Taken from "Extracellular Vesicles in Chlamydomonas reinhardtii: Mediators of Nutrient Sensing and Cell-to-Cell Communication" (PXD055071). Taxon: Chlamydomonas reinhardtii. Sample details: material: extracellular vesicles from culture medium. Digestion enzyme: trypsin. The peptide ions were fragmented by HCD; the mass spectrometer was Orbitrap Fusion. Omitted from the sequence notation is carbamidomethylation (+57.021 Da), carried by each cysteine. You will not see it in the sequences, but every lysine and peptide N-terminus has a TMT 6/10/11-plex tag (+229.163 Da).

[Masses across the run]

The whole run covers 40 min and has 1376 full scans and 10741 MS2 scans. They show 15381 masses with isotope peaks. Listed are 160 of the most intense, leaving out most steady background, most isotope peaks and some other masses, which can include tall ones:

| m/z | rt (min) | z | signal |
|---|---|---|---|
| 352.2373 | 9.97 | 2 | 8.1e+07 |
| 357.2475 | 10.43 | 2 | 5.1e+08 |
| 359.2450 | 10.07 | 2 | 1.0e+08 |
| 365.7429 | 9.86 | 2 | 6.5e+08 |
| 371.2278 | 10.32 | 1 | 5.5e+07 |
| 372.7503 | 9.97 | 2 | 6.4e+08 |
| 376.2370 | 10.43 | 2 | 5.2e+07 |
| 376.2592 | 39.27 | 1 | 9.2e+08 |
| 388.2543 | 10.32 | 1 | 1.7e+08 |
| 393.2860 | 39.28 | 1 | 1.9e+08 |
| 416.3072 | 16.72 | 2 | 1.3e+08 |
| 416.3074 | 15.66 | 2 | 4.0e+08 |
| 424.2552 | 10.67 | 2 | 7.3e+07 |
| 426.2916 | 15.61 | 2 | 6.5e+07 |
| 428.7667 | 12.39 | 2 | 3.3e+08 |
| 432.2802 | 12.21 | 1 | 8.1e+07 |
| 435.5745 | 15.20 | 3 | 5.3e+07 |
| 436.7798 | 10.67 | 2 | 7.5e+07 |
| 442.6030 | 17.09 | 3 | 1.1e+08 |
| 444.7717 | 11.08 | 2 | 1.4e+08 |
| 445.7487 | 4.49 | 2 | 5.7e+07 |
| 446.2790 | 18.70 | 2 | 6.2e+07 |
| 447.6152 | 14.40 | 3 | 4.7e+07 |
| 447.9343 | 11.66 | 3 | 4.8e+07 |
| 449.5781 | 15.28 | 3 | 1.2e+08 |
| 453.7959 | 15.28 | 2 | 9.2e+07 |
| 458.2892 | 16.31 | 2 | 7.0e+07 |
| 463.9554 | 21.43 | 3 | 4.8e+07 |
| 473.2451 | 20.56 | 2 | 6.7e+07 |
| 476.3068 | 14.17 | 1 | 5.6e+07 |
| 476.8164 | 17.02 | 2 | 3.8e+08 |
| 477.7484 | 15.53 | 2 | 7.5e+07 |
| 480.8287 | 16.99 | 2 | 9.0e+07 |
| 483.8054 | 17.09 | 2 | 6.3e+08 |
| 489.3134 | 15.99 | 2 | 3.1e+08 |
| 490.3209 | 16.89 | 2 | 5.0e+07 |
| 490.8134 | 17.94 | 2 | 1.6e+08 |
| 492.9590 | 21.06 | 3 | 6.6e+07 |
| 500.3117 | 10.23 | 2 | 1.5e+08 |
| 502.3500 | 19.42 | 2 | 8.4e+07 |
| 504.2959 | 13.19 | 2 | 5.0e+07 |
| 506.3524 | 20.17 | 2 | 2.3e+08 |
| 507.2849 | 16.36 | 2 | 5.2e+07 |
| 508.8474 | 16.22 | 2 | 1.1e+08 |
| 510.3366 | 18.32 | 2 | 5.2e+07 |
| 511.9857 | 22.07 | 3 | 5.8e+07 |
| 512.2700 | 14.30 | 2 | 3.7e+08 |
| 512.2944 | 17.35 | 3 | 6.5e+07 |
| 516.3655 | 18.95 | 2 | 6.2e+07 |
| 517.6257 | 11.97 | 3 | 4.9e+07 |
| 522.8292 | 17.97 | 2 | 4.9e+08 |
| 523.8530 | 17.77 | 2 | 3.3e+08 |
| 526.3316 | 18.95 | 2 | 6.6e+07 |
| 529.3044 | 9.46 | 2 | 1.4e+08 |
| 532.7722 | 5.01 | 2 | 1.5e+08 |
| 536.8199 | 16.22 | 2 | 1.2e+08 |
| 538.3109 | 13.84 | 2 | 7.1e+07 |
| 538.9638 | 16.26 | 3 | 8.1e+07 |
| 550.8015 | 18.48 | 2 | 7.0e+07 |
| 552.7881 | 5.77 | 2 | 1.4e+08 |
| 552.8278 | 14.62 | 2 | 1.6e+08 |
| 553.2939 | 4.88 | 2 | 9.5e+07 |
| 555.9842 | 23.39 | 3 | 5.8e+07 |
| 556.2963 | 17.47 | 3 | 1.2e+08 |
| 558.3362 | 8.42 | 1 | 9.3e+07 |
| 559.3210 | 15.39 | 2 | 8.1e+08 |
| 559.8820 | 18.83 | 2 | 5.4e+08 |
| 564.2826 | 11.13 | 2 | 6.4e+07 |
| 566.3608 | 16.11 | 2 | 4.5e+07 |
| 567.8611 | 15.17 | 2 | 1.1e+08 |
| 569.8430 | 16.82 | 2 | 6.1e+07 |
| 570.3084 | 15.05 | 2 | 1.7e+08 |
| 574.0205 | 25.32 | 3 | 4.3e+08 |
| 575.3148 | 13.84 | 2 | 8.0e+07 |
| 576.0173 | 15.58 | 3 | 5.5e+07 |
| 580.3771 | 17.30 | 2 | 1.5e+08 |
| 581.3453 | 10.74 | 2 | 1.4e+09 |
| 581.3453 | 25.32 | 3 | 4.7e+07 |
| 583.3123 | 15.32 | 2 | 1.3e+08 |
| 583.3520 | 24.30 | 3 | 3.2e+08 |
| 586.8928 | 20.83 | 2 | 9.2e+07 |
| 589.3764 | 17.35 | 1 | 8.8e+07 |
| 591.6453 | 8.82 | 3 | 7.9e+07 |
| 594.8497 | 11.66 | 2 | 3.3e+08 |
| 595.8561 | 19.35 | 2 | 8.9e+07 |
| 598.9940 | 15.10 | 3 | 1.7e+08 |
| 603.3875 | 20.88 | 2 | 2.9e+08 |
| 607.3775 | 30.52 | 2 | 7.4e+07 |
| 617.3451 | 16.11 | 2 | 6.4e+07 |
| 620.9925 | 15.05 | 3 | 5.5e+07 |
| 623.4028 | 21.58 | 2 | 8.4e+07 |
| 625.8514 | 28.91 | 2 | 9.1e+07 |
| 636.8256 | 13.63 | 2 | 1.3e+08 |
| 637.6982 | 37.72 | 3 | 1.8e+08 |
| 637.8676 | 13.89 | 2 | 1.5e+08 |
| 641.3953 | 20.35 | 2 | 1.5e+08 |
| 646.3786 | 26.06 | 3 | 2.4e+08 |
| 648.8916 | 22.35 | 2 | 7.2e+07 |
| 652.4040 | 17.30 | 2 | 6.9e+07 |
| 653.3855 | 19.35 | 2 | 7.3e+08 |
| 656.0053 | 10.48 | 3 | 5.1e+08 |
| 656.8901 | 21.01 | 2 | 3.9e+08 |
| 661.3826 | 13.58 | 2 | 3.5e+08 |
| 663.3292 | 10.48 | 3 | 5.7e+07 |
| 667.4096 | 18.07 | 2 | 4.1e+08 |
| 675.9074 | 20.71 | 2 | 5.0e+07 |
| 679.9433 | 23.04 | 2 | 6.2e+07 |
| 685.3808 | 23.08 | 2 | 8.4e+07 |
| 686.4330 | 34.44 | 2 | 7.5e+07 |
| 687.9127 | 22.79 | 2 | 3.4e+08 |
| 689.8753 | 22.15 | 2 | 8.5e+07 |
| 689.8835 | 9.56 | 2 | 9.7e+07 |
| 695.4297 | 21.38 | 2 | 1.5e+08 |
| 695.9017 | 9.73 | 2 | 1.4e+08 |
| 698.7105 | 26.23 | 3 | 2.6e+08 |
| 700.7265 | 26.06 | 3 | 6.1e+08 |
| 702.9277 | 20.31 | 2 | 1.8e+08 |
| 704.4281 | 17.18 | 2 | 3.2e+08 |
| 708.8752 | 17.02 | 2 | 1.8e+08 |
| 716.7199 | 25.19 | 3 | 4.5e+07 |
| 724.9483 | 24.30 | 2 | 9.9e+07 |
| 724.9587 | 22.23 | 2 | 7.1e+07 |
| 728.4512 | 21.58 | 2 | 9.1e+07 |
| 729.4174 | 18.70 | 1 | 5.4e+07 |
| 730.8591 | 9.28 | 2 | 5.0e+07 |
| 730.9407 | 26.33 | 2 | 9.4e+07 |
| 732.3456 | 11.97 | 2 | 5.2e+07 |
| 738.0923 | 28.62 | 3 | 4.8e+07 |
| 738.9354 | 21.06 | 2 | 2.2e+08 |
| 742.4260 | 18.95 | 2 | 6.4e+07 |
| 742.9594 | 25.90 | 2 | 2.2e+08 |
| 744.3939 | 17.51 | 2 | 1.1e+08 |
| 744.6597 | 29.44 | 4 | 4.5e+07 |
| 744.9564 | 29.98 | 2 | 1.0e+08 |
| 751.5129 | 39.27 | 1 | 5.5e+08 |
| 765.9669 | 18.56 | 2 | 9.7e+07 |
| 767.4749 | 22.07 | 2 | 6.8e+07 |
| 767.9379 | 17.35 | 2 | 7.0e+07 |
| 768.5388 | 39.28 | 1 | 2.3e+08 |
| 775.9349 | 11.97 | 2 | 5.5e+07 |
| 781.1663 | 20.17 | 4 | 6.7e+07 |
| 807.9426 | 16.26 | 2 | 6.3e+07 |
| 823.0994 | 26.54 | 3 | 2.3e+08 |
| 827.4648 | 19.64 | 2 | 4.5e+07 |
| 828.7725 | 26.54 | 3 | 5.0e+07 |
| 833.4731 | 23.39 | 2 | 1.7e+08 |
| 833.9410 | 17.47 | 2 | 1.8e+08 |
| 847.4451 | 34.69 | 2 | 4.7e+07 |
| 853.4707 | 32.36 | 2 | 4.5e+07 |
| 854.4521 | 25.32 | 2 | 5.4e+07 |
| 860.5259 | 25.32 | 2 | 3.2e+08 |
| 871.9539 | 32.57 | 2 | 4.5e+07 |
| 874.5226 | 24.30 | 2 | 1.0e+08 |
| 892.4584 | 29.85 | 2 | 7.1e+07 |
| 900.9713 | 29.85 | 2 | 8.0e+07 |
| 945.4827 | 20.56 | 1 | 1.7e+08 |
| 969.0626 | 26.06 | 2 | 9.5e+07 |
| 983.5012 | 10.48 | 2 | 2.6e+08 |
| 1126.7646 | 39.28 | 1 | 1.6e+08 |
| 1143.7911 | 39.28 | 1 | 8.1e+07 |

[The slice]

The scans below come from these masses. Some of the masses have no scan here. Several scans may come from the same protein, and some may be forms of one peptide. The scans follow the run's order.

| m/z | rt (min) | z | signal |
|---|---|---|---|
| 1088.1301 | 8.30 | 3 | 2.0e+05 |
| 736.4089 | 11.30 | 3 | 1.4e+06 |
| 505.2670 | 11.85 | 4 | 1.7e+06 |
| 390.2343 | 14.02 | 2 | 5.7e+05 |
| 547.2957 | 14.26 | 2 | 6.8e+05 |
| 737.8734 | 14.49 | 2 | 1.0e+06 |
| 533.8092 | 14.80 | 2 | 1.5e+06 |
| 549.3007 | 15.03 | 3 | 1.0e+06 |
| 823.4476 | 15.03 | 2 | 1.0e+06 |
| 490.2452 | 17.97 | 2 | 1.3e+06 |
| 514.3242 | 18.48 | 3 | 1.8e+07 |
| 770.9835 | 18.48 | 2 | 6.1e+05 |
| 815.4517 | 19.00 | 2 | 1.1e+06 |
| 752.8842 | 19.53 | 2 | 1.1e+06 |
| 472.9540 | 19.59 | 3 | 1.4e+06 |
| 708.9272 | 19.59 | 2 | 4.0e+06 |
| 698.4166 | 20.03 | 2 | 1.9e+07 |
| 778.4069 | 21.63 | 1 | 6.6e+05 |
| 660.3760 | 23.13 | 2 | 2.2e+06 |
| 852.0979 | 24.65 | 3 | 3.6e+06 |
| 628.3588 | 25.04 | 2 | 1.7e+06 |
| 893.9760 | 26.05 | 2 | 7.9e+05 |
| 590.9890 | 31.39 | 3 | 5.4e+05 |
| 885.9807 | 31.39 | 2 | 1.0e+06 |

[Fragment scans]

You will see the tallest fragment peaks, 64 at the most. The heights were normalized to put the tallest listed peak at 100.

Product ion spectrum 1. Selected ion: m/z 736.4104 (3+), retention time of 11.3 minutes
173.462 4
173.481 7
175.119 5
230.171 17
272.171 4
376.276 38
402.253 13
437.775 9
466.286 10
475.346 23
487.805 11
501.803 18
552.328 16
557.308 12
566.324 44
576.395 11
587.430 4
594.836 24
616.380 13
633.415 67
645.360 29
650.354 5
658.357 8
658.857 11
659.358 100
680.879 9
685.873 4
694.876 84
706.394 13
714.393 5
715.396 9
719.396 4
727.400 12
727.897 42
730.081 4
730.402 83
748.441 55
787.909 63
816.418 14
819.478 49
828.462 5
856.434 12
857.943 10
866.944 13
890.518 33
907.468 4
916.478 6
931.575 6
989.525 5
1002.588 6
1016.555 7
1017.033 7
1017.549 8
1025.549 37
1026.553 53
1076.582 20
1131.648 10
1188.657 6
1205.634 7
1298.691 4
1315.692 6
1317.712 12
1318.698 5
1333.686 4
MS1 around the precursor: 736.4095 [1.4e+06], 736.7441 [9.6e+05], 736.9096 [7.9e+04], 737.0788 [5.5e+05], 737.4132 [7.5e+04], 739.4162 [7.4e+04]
Suggested sequence: KSEAGAEGEAADGTVK
Posterior probability: 99%
Source protein: Uncharacterized protein (CHLRE_06g299100v5, A0A2K3DR00)
Annotated peaks:
230.17: intact tag
376.28: y1
402.25: b3 2+
437.78: b4 2+
466.29: b5 2+
475.35: y2
501.80: b6 2+
566.32: b7 2+
576.40: y3
587.43: b1
594.84: b8 2+
633.42: y4
650.35: b9-H2O 2+
659.36: b9 2+
685.87: b10-H2O 2+
694.88: b10 2+
730.40: b11 2+
748.44: y5
787.91: b12 2+
816.42: b13 2+
819.48: y6
857.94: b14-H2O 2+
866.94: b14 2+
890.52: y7
907.47: b15-H2O 2+
916.48: b15 2+
1076.58: y9
1131.65: b7
1188.66: b8
1205.63: y10
1317.71: b9
1333.69: y12

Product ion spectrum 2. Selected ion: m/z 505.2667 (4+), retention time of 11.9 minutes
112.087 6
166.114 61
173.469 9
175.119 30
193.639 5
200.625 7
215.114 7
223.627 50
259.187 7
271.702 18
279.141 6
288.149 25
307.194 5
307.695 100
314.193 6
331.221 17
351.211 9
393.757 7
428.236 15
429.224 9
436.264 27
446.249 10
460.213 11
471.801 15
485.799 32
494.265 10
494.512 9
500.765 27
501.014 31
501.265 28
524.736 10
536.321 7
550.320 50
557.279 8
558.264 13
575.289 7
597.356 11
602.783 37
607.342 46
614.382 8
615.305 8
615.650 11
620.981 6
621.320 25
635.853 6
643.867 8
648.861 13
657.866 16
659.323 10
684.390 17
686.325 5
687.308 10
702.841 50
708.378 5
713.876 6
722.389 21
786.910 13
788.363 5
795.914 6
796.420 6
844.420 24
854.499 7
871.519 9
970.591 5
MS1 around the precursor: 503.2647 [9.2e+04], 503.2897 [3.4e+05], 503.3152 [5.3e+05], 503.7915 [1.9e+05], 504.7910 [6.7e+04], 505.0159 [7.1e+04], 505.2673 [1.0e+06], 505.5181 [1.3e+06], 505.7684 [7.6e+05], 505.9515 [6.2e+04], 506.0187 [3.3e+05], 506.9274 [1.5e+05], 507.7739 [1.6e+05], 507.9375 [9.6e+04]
Suggested sequence: no reliable match

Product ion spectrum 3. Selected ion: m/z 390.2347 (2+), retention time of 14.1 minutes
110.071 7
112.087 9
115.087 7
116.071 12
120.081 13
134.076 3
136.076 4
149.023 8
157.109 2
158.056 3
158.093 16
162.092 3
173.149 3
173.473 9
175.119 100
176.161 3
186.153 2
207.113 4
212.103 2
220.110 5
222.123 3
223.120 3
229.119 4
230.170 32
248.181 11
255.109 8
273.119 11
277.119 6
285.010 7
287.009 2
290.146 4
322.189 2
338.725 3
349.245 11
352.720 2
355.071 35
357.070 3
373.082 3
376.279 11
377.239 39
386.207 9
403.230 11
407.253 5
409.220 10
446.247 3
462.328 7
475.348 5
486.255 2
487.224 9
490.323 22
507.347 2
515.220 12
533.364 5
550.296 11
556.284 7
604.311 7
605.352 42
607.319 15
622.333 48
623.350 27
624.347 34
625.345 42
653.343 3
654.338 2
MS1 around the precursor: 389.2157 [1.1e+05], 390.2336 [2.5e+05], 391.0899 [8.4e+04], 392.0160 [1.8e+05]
Suggested sequence: no confident match

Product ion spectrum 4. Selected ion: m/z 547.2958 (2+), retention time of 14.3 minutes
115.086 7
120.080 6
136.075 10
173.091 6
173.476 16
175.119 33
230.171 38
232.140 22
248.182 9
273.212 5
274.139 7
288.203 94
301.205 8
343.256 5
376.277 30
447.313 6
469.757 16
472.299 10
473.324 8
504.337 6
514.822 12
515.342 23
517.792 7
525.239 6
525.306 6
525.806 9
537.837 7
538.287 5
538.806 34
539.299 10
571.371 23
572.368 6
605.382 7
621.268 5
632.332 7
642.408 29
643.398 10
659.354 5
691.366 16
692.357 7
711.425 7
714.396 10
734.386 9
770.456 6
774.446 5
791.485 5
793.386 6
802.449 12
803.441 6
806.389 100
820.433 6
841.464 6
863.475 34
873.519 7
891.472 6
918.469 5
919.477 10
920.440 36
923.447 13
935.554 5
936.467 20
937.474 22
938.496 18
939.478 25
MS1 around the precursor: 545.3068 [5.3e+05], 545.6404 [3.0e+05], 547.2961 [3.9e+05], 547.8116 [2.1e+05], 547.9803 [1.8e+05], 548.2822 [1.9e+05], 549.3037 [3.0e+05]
Suggested sequence: AFQDDIR
Posterior probability: 80%
Source protein: Inositol polyphosphate multikinase (CHLRE_12g555450v5, A8IYR0), if the peptide is right
Annotated peaks:
120.08: Imm-F
175.12: y1
230.17: intact tag
273.21: a1
288.20: y2
301.21: b1
538.29: p-H2O 2+
691.37: b4
793.39: y6
806.39: b5
919.48: b6

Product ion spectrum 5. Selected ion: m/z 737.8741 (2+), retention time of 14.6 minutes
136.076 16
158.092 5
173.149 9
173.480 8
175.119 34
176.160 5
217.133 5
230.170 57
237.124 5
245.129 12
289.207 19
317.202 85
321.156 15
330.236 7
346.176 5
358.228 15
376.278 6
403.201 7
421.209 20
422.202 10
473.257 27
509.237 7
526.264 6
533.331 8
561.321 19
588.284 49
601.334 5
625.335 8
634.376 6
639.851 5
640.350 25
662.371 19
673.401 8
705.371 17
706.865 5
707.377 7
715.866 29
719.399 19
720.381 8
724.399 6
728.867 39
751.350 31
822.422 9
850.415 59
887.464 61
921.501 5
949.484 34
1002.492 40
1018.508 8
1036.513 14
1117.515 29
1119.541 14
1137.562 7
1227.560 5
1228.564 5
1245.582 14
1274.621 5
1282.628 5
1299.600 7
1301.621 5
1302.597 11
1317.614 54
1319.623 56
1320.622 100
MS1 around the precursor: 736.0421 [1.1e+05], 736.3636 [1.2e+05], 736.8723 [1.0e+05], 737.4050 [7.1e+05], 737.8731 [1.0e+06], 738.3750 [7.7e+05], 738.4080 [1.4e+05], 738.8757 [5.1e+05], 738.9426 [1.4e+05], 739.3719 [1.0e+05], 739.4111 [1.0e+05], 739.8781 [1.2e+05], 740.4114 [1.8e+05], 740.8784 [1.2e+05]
Suggested sequence: QDDYVVSTYR
Posterior probability: 99%
Source protein: Pyruvate dehydrogenase E1 component subunit alpha (CHLRE_02g099850v5, A0A2K3E272)
Annotated peaks:
136.08: Imm-Y
158.09: y1-NH3
175.12: y1
230.17: intact tag
321.16: y2-NH3
330.24: a1
358.23: b1
422.20: y3-NH3
473.26: b2
509.24: y4-NH3
526.26: y4
588.28: b3
625.34: y5
707.38: y6-NH3
724.40: y6
728.87: p-H2O 2+
751.35: b4
822.42: a5
850.42: b5
887.46: y7
949.48: b6
1002.49: y8
1018.51: b7-H2O
1036.51: b7
1117.52: y9
1119.54: b8-H2O
1137.56: b8
1282.63: b9-H2O

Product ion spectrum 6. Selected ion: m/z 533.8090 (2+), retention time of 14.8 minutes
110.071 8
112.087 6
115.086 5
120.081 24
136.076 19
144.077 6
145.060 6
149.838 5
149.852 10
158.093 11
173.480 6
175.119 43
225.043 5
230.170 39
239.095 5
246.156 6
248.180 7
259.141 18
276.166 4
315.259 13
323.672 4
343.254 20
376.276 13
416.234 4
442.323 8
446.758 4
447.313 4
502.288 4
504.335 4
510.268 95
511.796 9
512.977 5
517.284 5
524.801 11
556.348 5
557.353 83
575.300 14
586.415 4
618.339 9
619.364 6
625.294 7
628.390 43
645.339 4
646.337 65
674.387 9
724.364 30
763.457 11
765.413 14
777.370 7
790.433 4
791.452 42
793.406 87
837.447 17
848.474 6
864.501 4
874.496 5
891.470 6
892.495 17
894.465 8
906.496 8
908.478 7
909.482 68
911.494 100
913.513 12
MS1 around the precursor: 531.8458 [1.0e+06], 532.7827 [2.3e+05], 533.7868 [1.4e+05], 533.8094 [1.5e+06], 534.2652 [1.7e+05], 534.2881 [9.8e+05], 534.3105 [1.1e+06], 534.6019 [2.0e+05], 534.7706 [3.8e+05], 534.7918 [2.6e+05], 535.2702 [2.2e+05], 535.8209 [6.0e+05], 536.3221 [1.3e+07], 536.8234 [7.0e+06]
Suggested sequence: IVDAYTR
Posterior probability: 99%
Source protein: Uncharacterized protein (CHLRE_16g669000v5, A0A2K3CUC8)
Annotated peaks:
112.09: Imm-R-NH3
136.08: Imm-Y
158.09: y1-NH3
175.12: y1
230.17: intact tag
259.14: y2-NH3
276.17: y2
315.26: a1
343.25: b1
442.32: b2
510.27: y4
524.80: p-H2O 2+
557.35: b3
625.29: y5
628.39: b4
724.36: y6
763.46: a5
791.45: b5
864.50: a6
874.50: b6-H2O
892.50: b6

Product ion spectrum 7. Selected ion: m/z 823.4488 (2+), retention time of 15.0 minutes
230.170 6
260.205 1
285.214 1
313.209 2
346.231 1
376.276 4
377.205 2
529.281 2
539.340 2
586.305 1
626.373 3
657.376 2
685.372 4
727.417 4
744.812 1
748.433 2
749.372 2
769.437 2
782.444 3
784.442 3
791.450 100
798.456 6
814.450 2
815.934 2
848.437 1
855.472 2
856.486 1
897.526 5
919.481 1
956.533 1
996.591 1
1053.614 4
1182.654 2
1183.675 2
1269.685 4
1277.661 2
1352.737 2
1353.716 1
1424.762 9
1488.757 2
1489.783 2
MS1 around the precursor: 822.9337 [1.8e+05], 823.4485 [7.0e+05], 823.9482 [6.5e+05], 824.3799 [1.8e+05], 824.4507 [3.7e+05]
Suggested sequence: M(+15.99)SEGVVATSYK
Posterior probability: 99%
Source protein: H/ACA ribonucleoprotein complex subunit (CHLRE_13g567850v5, A0A2K3CZF8)
Annotated peaks:
230.17: intact tag
376.28: y1
377.21: b1
529.28: b3-CH4SO
539.34: y2
586.31: b4-CH4SO
626.37: y3
685.37: b5-CH4SO
727.42: y4
749.37: b5
784.44: b6-CH4SO
791.45: p-CH4SO 2+
798.46: y5
814.45: p-H2O 2+
848.44: b6
855.47: b7-CH4SO
897.53: y6
919.48: b7
996.59: y7
1053.61: y8
1182.65: y9
1269.69: y10

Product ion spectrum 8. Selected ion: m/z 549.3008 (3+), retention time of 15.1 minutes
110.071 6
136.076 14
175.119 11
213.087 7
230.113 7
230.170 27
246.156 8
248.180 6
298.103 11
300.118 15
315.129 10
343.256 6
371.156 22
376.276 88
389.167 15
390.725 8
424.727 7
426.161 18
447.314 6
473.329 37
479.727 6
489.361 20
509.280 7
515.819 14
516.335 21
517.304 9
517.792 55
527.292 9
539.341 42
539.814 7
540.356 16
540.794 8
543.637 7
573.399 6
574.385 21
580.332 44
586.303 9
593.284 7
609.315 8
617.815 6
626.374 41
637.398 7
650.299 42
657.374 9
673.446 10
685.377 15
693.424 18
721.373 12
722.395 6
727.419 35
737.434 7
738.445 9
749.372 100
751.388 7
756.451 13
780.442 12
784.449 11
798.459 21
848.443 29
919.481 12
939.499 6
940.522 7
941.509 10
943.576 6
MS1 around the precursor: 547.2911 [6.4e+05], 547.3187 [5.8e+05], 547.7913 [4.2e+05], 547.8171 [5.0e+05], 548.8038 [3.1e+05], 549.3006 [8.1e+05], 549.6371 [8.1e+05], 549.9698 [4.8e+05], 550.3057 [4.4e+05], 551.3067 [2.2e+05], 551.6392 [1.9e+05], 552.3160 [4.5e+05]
Same neutral mass as scan 7, at another charge and at about the same time. Shared peaks include that scan's b5, b6, b7, y1, y2, y3, y4 and y5.
Suggested sequence: M(+15.99)SEGVVATSYK
Posterior probability: 99%
Source protein: H/ACA ribonucleoprotein complex subunit (CHLRE_13g567850v5, A0A2K3CZF8)
Annotated peaks:
136.08: Imm-Y
230.17: intact tag
376.28: y1
390.73: y5-H2O 2+
539.34: y2
586.30: b4-CH4SO
593.28: b3
626.37: y3
650.30: b4
685.38: b5-CH4SO
721.37: a5
727.42: y4
749.37: b5
780.44: y5-H2O
798.46: y5
848.44: b6
919.48: b7

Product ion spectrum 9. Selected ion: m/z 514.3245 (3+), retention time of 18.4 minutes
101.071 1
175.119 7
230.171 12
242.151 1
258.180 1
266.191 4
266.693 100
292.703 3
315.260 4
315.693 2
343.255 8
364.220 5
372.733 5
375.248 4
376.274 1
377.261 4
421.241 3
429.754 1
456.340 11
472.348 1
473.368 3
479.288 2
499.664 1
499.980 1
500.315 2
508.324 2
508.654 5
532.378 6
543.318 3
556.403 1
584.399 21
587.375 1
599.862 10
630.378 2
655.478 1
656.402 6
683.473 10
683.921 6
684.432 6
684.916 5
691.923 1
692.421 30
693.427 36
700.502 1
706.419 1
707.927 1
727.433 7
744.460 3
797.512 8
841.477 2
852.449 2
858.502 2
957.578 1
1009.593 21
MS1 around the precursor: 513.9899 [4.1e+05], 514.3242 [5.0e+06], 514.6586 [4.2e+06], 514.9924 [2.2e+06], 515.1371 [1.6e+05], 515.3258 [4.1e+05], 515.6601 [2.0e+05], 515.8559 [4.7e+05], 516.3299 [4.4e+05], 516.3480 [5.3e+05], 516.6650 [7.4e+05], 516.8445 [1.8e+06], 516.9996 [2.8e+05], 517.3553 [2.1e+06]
Suggested sequence: LLQVNPDKR
Posterior probability: 99%
Source protein: cGMP-dependent protein kinase (CPKG1, Q695H0)
Annotated peaks:
101.07: Imm-Q
175.12: y1
230.17: intact tag
242.15: int. LQ
258.18: y2-NH3 2+
266.69: y2 2+
315.26: a1
315.69: y3-NH3 2+
343.26: b1
364.22: y4-NH3 2+
372.73: y4 2+
421.24: y5-NH3 2+
429.75: y5 2+
456.34: b2
479.29: y6 2+
508.32: p-H2O 3+
508.65: p-NH3 3+
532.38: y2
543.32: y7 2+
556.40: a3
584.40: b3
599.86: y8 2+
630.38: y3-NH3
683.47: b4
727.43: y4-NH3
744.46: y4
797.51: b5
841.48: y5-NH3
858.50: y5
957.58: y6
1009.59: b7

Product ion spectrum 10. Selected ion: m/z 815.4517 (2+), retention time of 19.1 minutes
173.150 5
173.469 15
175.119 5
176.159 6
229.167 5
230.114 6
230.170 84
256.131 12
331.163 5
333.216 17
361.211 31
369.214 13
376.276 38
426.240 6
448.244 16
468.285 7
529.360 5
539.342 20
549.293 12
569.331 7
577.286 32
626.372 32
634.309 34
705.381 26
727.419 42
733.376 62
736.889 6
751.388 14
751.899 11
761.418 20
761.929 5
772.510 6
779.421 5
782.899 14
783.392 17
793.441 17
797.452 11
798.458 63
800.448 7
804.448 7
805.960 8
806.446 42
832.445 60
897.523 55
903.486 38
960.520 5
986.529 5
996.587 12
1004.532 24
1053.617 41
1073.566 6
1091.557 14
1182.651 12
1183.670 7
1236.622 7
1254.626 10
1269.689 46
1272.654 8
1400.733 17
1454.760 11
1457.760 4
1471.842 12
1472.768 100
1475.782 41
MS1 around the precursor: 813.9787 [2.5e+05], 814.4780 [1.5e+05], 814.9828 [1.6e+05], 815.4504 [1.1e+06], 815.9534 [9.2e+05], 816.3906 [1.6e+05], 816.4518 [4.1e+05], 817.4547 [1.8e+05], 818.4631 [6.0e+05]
Against scan 8, the neutral mass is about 15.99 Da lighter. Shared peaks include that scan's y1, y2, y3, y4 and y5. Moved by the same mass: that scan's b3 to 577.29, b4 to 634.31, b5 to 733.38, b6 to 832.45, b7 to 903.49.
Suggested sequence: MSEGVVATSYK
Posterior probability: 99%
Source protein: H/ACA ribonucleoprotein complex subunit (CHLRE_13g567850v5, A0A2K3CZF8)
Annotated peaks:
230.17: intact tag
333.22: a1
361.21: b1
376.28: y1
448.24: b2
539.34: y2
549.29: a3
577.29: b3
626.37: y3
634.31: b4
705.38: a5
727.42: y4
733.38: b5
798.46: y5
804.45: a6
806.45: p-H2O 2+
832.45: b6
897.52: y6
903.49: b7
986.53: b8-H2O
996.59: y7
1004.53: b8
1053.62: y8
1091.56: b9
1182.65: y9
1236.62: b10-H2O
1254.63: b10
1269.69: y10

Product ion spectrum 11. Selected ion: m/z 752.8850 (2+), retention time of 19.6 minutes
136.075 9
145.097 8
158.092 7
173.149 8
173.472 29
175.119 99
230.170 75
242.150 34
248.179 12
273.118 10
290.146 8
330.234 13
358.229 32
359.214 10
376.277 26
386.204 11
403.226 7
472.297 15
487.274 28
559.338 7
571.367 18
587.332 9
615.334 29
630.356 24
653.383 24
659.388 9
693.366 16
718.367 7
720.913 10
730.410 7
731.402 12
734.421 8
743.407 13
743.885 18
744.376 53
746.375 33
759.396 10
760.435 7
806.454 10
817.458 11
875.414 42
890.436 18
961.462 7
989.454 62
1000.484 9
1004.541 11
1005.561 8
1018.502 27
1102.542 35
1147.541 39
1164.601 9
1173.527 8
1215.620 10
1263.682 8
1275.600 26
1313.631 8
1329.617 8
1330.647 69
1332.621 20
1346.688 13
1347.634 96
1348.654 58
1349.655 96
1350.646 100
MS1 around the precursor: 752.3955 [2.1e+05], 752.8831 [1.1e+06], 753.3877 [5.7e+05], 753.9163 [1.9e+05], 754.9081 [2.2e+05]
Suggested sequence: QEQMENILDR
Posterior probability: 99%
Source protein: cGMP-dependent protein kinase (CPKG1, Q695H0)
Annotated peaks:
158.09: y1-NH3
175.12: y1
230.17: intact tag
273.12: y2-NH3
290.15: y2
330.23: a1
358.23: b1
386.20: y3-NH3
403.23: y3
487.27: b2
587.33: a3
615.33: b3
630.36: y5
743.89: p-H2O 2+
744.38: p-NH3 2+
746.38: b4
759.40: y6
875.41: b5
890.44: y7
961.46: a6
989.45: b6
1000.48: y8-H2O
1018.50: y8
1102.54: b7
1147.54: y9
1215.62: b8
1313.63: b9-NH3
1330.65: b9

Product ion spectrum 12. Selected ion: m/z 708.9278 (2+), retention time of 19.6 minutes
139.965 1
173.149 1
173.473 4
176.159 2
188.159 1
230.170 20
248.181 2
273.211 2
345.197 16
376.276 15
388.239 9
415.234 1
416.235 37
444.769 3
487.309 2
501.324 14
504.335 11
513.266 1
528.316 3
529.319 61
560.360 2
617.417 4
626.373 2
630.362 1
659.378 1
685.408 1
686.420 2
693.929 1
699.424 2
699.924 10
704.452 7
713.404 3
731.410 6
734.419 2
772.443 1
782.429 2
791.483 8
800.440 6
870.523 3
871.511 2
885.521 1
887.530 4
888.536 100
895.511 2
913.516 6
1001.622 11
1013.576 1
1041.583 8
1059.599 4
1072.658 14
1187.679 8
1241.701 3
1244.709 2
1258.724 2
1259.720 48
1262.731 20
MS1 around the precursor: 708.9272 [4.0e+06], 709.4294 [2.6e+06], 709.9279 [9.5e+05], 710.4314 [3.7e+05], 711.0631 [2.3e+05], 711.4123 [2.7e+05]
Suggested sequence: DALPSSLQK
Posterior probability: 99%
Source protein: Transmembrane protein (CHLRE_13g591851v5, A0A2K3D158)
Annotated peaks:
230.17: intact tag
345.20: b1
376.28: y1
388.24: a2
416.24: b2
444.77: y6 2+
487.31: y2-NH3
501.32: a3
504.34: y2
513.27: int. PSSLQ
528.32: y8-NH3 2+
529.32: b3
617.42: y3
626.37: b4
685.41: a5
699.92: p-H2O 2+
704.45: y4
713.40: b5
772.44: a6
782.43: b6-H2O
791.48: y5
800.44: b6
870.52: y6-H2O
871.51: y6-NH3
885.52: a7
888.54: y6
895.51: b7-H2O
913.52: b7
1001.62: y7
1041.58: b8
1072.66: y8

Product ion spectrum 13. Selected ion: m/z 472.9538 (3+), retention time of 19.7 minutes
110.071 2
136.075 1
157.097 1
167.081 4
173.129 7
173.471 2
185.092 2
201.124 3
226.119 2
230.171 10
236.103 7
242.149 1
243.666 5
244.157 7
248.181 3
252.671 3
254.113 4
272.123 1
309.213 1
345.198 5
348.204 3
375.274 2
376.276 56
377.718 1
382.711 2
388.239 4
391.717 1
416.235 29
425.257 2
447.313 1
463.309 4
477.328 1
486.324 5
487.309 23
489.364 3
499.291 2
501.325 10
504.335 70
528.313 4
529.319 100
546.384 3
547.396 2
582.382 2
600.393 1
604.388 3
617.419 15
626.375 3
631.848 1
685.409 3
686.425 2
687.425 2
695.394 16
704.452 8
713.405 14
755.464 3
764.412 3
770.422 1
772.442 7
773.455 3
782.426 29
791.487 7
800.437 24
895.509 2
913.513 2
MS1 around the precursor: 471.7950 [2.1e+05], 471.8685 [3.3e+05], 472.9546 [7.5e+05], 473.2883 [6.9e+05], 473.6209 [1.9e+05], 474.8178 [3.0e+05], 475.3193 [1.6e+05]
The same neutral mass as scan 12, at another charge and at about the same time. The peaks in common include that scan's b5, b6, b7, y1, y2, y3, y4 and y5.
Suggested sequence: DALPSSLQK
Posterior probability: 99%
Source protein: Transmembrane protein (CHLRE_13g591851v5, A0A2K3D158)
Annotated peaks:
157.10: int. PS-CO
167.08: int. PS-H2O
173.13: int. SL-CO
185.09: int. PS
201.12: int. SL
230.17: intact tag
242.15: int. LQ
244.16: y2-NH3 2+
252.67: y2 2+
254.11: int. PSS-H2O
272.12: int. PSS
309.21: y3 2+
345.20: b1
376.28: y1
388.24: a2
416.24: b2
486.32: y2-H2O
487.31: y2-NH3
501.33: a3
504.34: y2
529.32: b3
600.39: y3-NH3
617.42: y3
626.38: b4
685.41: a5
687.43: y4-NH3
695.39: b5-H2O
704.45: y4
713.41: b5
772.44: a6
782.43: b6-H2O
791.49: y5
800.44: b6
895.51: b7-H2O
913.51: b7

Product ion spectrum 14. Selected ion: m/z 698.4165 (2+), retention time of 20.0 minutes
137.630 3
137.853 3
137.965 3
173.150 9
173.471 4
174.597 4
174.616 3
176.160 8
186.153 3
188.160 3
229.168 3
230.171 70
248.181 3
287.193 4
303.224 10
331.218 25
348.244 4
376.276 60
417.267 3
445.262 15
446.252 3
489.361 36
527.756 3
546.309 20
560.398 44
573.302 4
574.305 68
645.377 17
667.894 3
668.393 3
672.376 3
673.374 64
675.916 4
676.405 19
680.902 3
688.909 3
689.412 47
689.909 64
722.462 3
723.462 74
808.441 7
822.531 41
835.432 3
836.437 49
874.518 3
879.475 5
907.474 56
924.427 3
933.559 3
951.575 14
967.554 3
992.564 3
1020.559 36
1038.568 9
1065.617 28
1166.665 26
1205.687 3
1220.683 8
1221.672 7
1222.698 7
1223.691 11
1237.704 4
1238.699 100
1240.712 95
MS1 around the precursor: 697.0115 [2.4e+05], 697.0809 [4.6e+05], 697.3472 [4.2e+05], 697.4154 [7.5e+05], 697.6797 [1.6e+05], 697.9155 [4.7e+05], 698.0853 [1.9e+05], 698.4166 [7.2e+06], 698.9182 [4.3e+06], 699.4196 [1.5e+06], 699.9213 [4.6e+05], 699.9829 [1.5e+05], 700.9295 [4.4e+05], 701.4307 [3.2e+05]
Suggested sequence: TNEVYALK
Posterior probability: 99%
Source protein: cGMP-dependent protein kinase (CPKG1, Q695H0)
Annotated peaks:
230.17: intact tag
303.22: a1
331.22: b1
376.28: y1
417.27: a2
445.26: b2
489.36: y2
546.31: a3
560.40: y3
574.31: b3
645.38: a4
673.37: b4
689.41: p-H2O 2+
689.91: p-NH3 2+
723.46: y4
808.44: a5
822.53: y5
836.44: b5
879.48: a6
907.47: b6
933.56: y6-H2O
951.58: y6
992.56: a7
1020.56: b7
1065.62: y7

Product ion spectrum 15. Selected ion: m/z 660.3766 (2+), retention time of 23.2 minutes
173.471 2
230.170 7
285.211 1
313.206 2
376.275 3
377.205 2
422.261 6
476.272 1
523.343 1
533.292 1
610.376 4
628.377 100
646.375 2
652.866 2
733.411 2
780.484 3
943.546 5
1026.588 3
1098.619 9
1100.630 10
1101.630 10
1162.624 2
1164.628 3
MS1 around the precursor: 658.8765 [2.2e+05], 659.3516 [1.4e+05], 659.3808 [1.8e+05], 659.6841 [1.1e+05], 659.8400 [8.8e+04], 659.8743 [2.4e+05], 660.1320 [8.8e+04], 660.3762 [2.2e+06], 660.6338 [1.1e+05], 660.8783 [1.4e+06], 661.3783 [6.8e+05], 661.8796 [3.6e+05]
Suggested sequence: M(+15.99)YGISFK
Posterior probability: 90%
Source protein: cGMP-dependent protein kinase (CPKG1, Q695H0)
Annotated peaks:
230.17: intact tag
376.28: y1
377.21: b1
476.27: b2-CH4SO
523.34: y2
533.29: b3-CH4SO
610.38: y3
628.38: p-CH4SO 2+
646.38: b4-CH4SO
733.41: b5-CH4SO
780.48: y5
943.55: y6

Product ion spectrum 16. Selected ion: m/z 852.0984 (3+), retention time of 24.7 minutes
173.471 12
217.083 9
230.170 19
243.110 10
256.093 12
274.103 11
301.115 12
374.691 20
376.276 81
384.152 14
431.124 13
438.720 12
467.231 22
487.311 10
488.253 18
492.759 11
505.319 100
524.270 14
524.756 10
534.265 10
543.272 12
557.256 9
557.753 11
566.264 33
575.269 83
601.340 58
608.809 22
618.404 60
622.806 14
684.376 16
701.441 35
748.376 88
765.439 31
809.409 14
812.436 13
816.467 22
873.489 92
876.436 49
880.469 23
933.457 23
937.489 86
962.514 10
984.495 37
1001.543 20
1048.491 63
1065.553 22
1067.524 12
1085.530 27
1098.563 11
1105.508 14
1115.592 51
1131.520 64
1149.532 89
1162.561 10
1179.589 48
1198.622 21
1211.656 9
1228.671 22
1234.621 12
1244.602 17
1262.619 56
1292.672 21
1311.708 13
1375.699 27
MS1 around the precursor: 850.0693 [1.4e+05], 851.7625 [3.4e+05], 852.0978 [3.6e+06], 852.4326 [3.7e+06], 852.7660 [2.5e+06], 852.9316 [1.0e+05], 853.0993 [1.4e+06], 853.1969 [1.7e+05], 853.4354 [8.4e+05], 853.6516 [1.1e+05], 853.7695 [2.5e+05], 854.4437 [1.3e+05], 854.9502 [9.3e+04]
Suggested sequence: EELM(+15.99)QGDTILNQGDM(+15.99)LEK
Posterior probability: 99%
Source protein: cGMP-dependent protein kinase (CPKG1, Q695H0)
Annotated peaks:
217.08: int. DT
230.17: intact tag
243.11: int. NQ
256.09: int. GDT-H2O
274.10: int. GDT
301.12: int. QGD
376.28: y1
487.31: y2-H2O
488.25: b2
505.32: y2
524.27: y7-H2O 2+
601.34: b3
618.40: y3
684.38: b4-CH4SO
701.44: y4-CH4SO
748.38: b4
765.44: y4
812.44: b5-CH4SO
816.47: y5-CH4SO
873.49: y6-CH4SO
876.44: b5
880.47: y5
933.46: b6
937.49: y6
1001.54: y7-CH4SO
1048.49: b7
1065.55: y7
1085.53: b8-CH4SO
1115.59: y8-CH4SO
1131.52: b8-H2O
1149.53: b8
1162.56: y8-NH3
1179.59: y8
1198.62: b9-CH4SO
1228.67: y9-CH4SO
1234.62: a9
1244.60: b9-H2O
1262.62: b9
1292.67: y9
1311.71: b10-CH4SO
1375.70: b10

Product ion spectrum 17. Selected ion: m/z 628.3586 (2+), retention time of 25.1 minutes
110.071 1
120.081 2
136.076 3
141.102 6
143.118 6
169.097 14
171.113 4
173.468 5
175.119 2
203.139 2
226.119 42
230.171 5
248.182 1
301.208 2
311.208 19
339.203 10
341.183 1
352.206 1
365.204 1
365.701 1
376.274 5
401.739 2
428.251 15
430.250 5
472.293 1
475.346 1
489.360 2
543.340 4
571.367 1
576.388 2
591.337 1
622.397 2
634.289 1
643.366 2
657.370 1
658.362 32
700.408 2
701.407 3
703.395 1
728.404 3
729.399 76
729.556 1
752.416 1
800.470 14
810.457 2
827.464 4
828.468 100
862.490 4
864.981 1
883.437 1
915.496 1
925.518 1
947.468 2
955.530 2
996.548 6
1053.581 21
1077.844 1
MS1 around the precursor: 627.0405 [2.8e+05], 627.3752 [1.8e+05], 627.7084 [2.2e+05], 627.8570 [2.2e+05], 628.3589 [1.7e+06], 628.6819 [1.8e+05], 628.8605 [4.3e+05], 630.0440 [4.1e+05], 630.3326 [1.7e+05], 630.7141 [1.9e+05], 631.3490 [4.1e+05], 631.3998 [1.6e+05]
Suggested sequence: AEIDAVPAGIA
Posterior probability: 99%
Source protein: Clp ATPase C-terminal domain-containing protein (CHLRE_02g143307v5, A0A2K3E4J3)
Annotated peaks:
141.10: int. PA-CO
143.12: int. AV-CO
169.10: int. PA
171.11: int. AV
203.14: y2
226.12: int. PAG
230.17: intact tag
301.21: b1
339.20: int. AVPA
428.25: y5
430.25: b2
543.34: b3
658.36: b4
701.41: a5
729.40: b5
800.47: a6
810.46: b6-H2O
828.47: b6
925.52: b7
996.55: b8
1053.58: b9

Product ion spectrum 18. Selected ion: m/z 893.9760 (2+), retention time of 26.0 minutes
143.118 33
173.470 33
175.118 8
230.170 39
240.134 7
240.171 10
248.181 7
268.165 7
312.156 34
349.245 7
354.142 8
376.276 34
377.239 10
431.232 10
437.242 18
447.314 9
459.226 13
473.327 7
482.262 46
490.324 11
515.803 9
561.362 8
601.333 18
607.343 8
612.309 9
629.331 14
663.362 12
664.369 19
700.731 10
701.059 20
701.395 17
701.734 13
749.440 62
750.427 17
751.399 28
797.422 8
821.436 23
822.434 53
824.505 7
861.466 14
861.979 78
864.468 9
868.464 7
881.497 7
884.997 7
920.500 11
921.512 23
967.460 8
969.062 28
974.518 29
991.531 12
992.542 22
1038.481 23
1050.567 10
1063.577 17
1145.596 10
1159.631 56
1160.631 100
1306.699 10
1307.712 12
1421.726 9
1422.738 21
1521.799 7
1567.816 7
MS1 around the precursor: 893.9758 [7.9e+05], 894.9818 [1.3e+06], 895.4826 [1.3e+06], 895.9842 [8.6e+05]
Suggested sequence: FLANM(+15.99)TDPEFK
Posterior probability: 99%
Source protein: cGMP-dependent protein kinase (CPKG1, Q695H0)
Annotated peaks:
230.17: intact tag
349.25: a1
376.28: y1
377.24: b1
490.32: b2
561.36: b3
749.44: y4
822.43: b5
861.98: p-CH4SO 2+
864.47: y5
974.52: b7-CH4SO

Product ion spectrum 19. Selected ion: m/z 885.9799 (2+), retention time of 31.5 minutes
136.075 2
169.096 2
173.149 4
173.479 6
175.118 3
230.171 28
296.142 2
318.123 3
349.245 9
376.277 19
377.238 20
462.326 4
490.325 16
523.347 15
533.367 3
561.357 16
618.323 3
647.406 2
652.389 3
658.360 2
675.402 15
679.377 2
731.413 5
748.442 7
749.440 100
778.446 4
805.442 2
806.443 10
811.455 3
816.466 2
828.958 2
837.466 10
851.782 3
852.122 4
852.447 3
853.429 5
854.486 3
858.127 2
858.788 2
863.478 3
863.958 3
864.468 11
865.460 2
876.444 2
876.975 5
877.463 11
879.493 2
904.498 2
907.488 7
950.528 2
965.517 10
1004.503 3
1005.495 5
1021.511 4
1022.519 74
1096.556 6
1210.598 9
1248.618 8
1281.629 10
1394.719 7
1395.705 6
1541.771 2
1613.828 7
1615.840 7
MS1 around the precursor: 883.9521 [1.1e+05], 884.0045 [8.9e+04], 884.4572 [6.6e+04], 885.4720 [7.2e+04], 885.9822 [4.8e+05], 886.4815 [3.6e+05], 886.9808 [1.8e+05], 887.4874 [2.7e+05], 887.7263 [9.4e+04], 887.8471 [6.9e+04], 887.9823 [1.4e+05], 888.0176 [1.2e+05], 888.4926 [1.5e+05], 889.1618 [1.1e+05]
Against scan 18, the neutral mass is about 15.99 Da lighter. The peaks in common include that scan's b1, b2, b3, y1, y4 and y5. Moved by the same mass: scan 18's b5 to 806.44.
Suggested sequence: FLANMTDPEFK
Posterior probability: 99%
Source protein: cGMP-dependent protein kinase (CPKG1, Q695H0)
Annotated peaks:
230.17: intact tag
349.25: a1
376.28: y1
377.24: b1
462.33: a2
490.33: b2
523.35: y2
533.37: a3
561.36: b3
647.41: a4
652.39: y3
675.40: b4
749.44: y4
778.45: a5
806.44: b5
864.47: y5
876.98: p-H2O 2+
877.46: p-NH3 2+
879.49: a6
907.49: b6
965.52: y6
1004.50: b7-H2O
1005.50: b7-NH3
1022.52: b7
1096.56: y7
1210.60: y8
1248.62: b9
1281.63: y9
1394.72: y10

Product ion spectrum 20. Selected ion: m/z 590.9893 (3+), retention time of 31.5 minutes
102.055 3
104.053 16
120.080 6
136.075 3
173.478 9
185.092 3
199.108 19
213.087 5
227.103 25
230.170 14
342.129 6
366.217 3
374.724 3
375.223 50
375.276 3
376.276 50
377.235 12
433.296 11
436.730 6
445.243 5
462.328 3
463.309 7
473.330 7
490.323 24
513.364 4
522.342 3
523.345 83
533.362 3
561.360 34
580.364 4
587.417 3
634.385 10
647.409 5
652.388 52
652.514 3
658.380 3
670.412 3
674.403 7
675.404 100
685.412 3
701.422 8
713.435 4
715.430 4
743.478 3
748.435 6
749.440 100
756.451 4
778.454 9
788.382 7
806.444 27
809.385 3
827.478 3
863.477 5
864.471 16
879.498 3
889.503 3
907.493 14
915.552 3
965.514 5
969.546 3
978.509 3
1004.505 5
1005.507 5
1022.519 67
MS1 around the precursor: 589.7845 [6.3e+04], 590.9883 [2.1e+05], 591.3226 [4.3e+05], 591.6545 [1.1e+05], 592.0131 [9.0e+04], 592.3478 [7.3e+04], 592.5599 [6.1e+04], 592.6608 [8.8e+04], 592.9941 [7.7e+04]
The same neutral mass as scan 19, at another charge and at about the same time. Recurring here: scan 19's b6, b7, y1, y2, y3, y4, y5 and y6.
Suggested sequence: FLANMTDPEFK
Posterior probability: 99%
Source protein: cGMP-dependent protein kinase (CPKG1, Q695H0)
Annotated peaks:
102.06: Imm-E
104.05: Imm-M
120.08: Imm-F
185.09: int. DP-CO
199.11: int. PE-CO
213.09: int. DP
227.10: int. PE
230.17: intact tag
342.13: int. DPE
366.22: y4-H2O 2+
375.22: y4 2+
376.28: y1
377.24: b1
462.33: a2
490.32: b2
523.35: y2
533.36: a3
561.36: b3
647.41: a4
652.39: y3
658.38: b4-NH3
675.40: b4
749.44: y4
778.45: a5
806.44: b5
864.47: y5
879.50: a6
907.49: b6
965.51: y6
1004.51: b7-H2O
1005.51: b7-H2O isotope
1022.52: b7

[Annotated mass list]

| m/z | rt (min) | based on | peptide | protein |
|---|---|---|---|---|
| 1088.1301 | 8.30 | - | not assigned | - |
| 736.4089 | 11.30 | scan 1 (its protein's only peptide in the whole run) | KSEAGAEGEAADGTVK | Uncharacterized protein (A0A2K3DR00) (rests on one peptide) |
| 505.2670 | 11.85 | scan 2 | not assigned | - |
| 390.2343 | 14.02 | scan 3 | not assigned | - |
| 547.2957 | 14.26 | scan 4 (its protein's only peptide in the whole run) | AFQDDIR (uncertain) | Inositol polyphosphate multikinase (A8IYR0), if the peptide is right (rests on one peptide) |
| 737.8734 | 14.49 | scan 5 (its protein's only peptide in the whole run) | QDDYVVSTYR | Pyruvate dehydrogenase E1 component subunit alpha (A0A2K3E272) (rests on one peptide) |
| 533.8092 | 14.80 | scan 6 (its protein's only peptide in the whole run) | IVDAYTR | Uncharacterized protein (A0A2K3CUC8) (rests on one peptide) |
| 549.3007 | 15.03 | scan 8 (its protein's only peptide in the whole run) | M(+15.99)SEGVVATSYK | H/ACA ribonucleoprotein complex subunit (A0A2K3CZF8) (rests on one peptide) |
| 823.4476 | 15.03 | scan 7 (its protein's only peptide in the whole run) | M(+15.99)SEGVVATSYK | H/ACA ribonucleoprotein complex subunit (A0A2K3CZF8) (rests on one peptide) |
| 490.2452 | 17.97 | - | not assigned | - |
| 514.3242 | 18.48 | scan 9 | LLQVNPDKR | CPKG1 |
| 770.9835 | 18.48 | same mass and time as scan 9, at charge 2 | LLQVNPDKR | CPKG1 |
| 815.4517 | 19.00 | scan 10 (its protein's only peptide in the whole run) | MSEGVVATSYK | H/ACA ribonucleoprotein complex subunit (A0A2K3CZF8) (rests on one peptide) |
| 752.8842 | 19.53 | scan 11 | QEQMENILDR | CPKG1 |
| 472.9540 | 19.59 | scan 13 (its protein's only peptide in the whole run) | DALPSSLQK | Transmembrane protein (A0A2K3D158) (rests on one peptide) |
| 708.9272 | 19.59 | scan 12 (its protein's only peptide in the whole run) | DALPSSLQK | Transmembrane protein (A0A2K3D158) (rests on one peptide) |
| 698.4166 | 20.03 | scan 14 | TNEVYALK | CPKG1 |
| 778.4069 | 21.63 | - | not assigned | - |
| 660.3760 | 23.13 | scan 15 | M(+15.99)YGISFK | CPKG1 |
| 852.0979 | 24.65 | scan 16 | EELM(+15.99)QGDTILNQGDM(+15.99)LEK | CPKG1 |
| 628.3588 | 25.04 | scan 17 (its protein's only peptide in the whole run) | AEIDAVPAGIA | Clp ATPase C-terminal domain-containing protein (A0A2K3E4J3) (rests on one peptide) |
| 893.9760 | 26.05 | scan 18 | FLANM(+15.99)TDPEFK | CPKG1 |
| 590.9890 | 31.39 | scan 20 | FLANMTDPEFK | CPKG1 |
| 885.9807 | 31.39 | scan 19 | FLANMTDPEFK | CPKG1 |

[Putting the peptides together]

- Scans 9, 11, 14, 15, 16, 18, 19 and 20: 6 peptides of cGMP-dependent protein kinase (CPKG1, Q695H0). These scans cover residues 182-188, 433-442, 447-464, 554-564, 725-732 and 936-944 of its 1027 residues.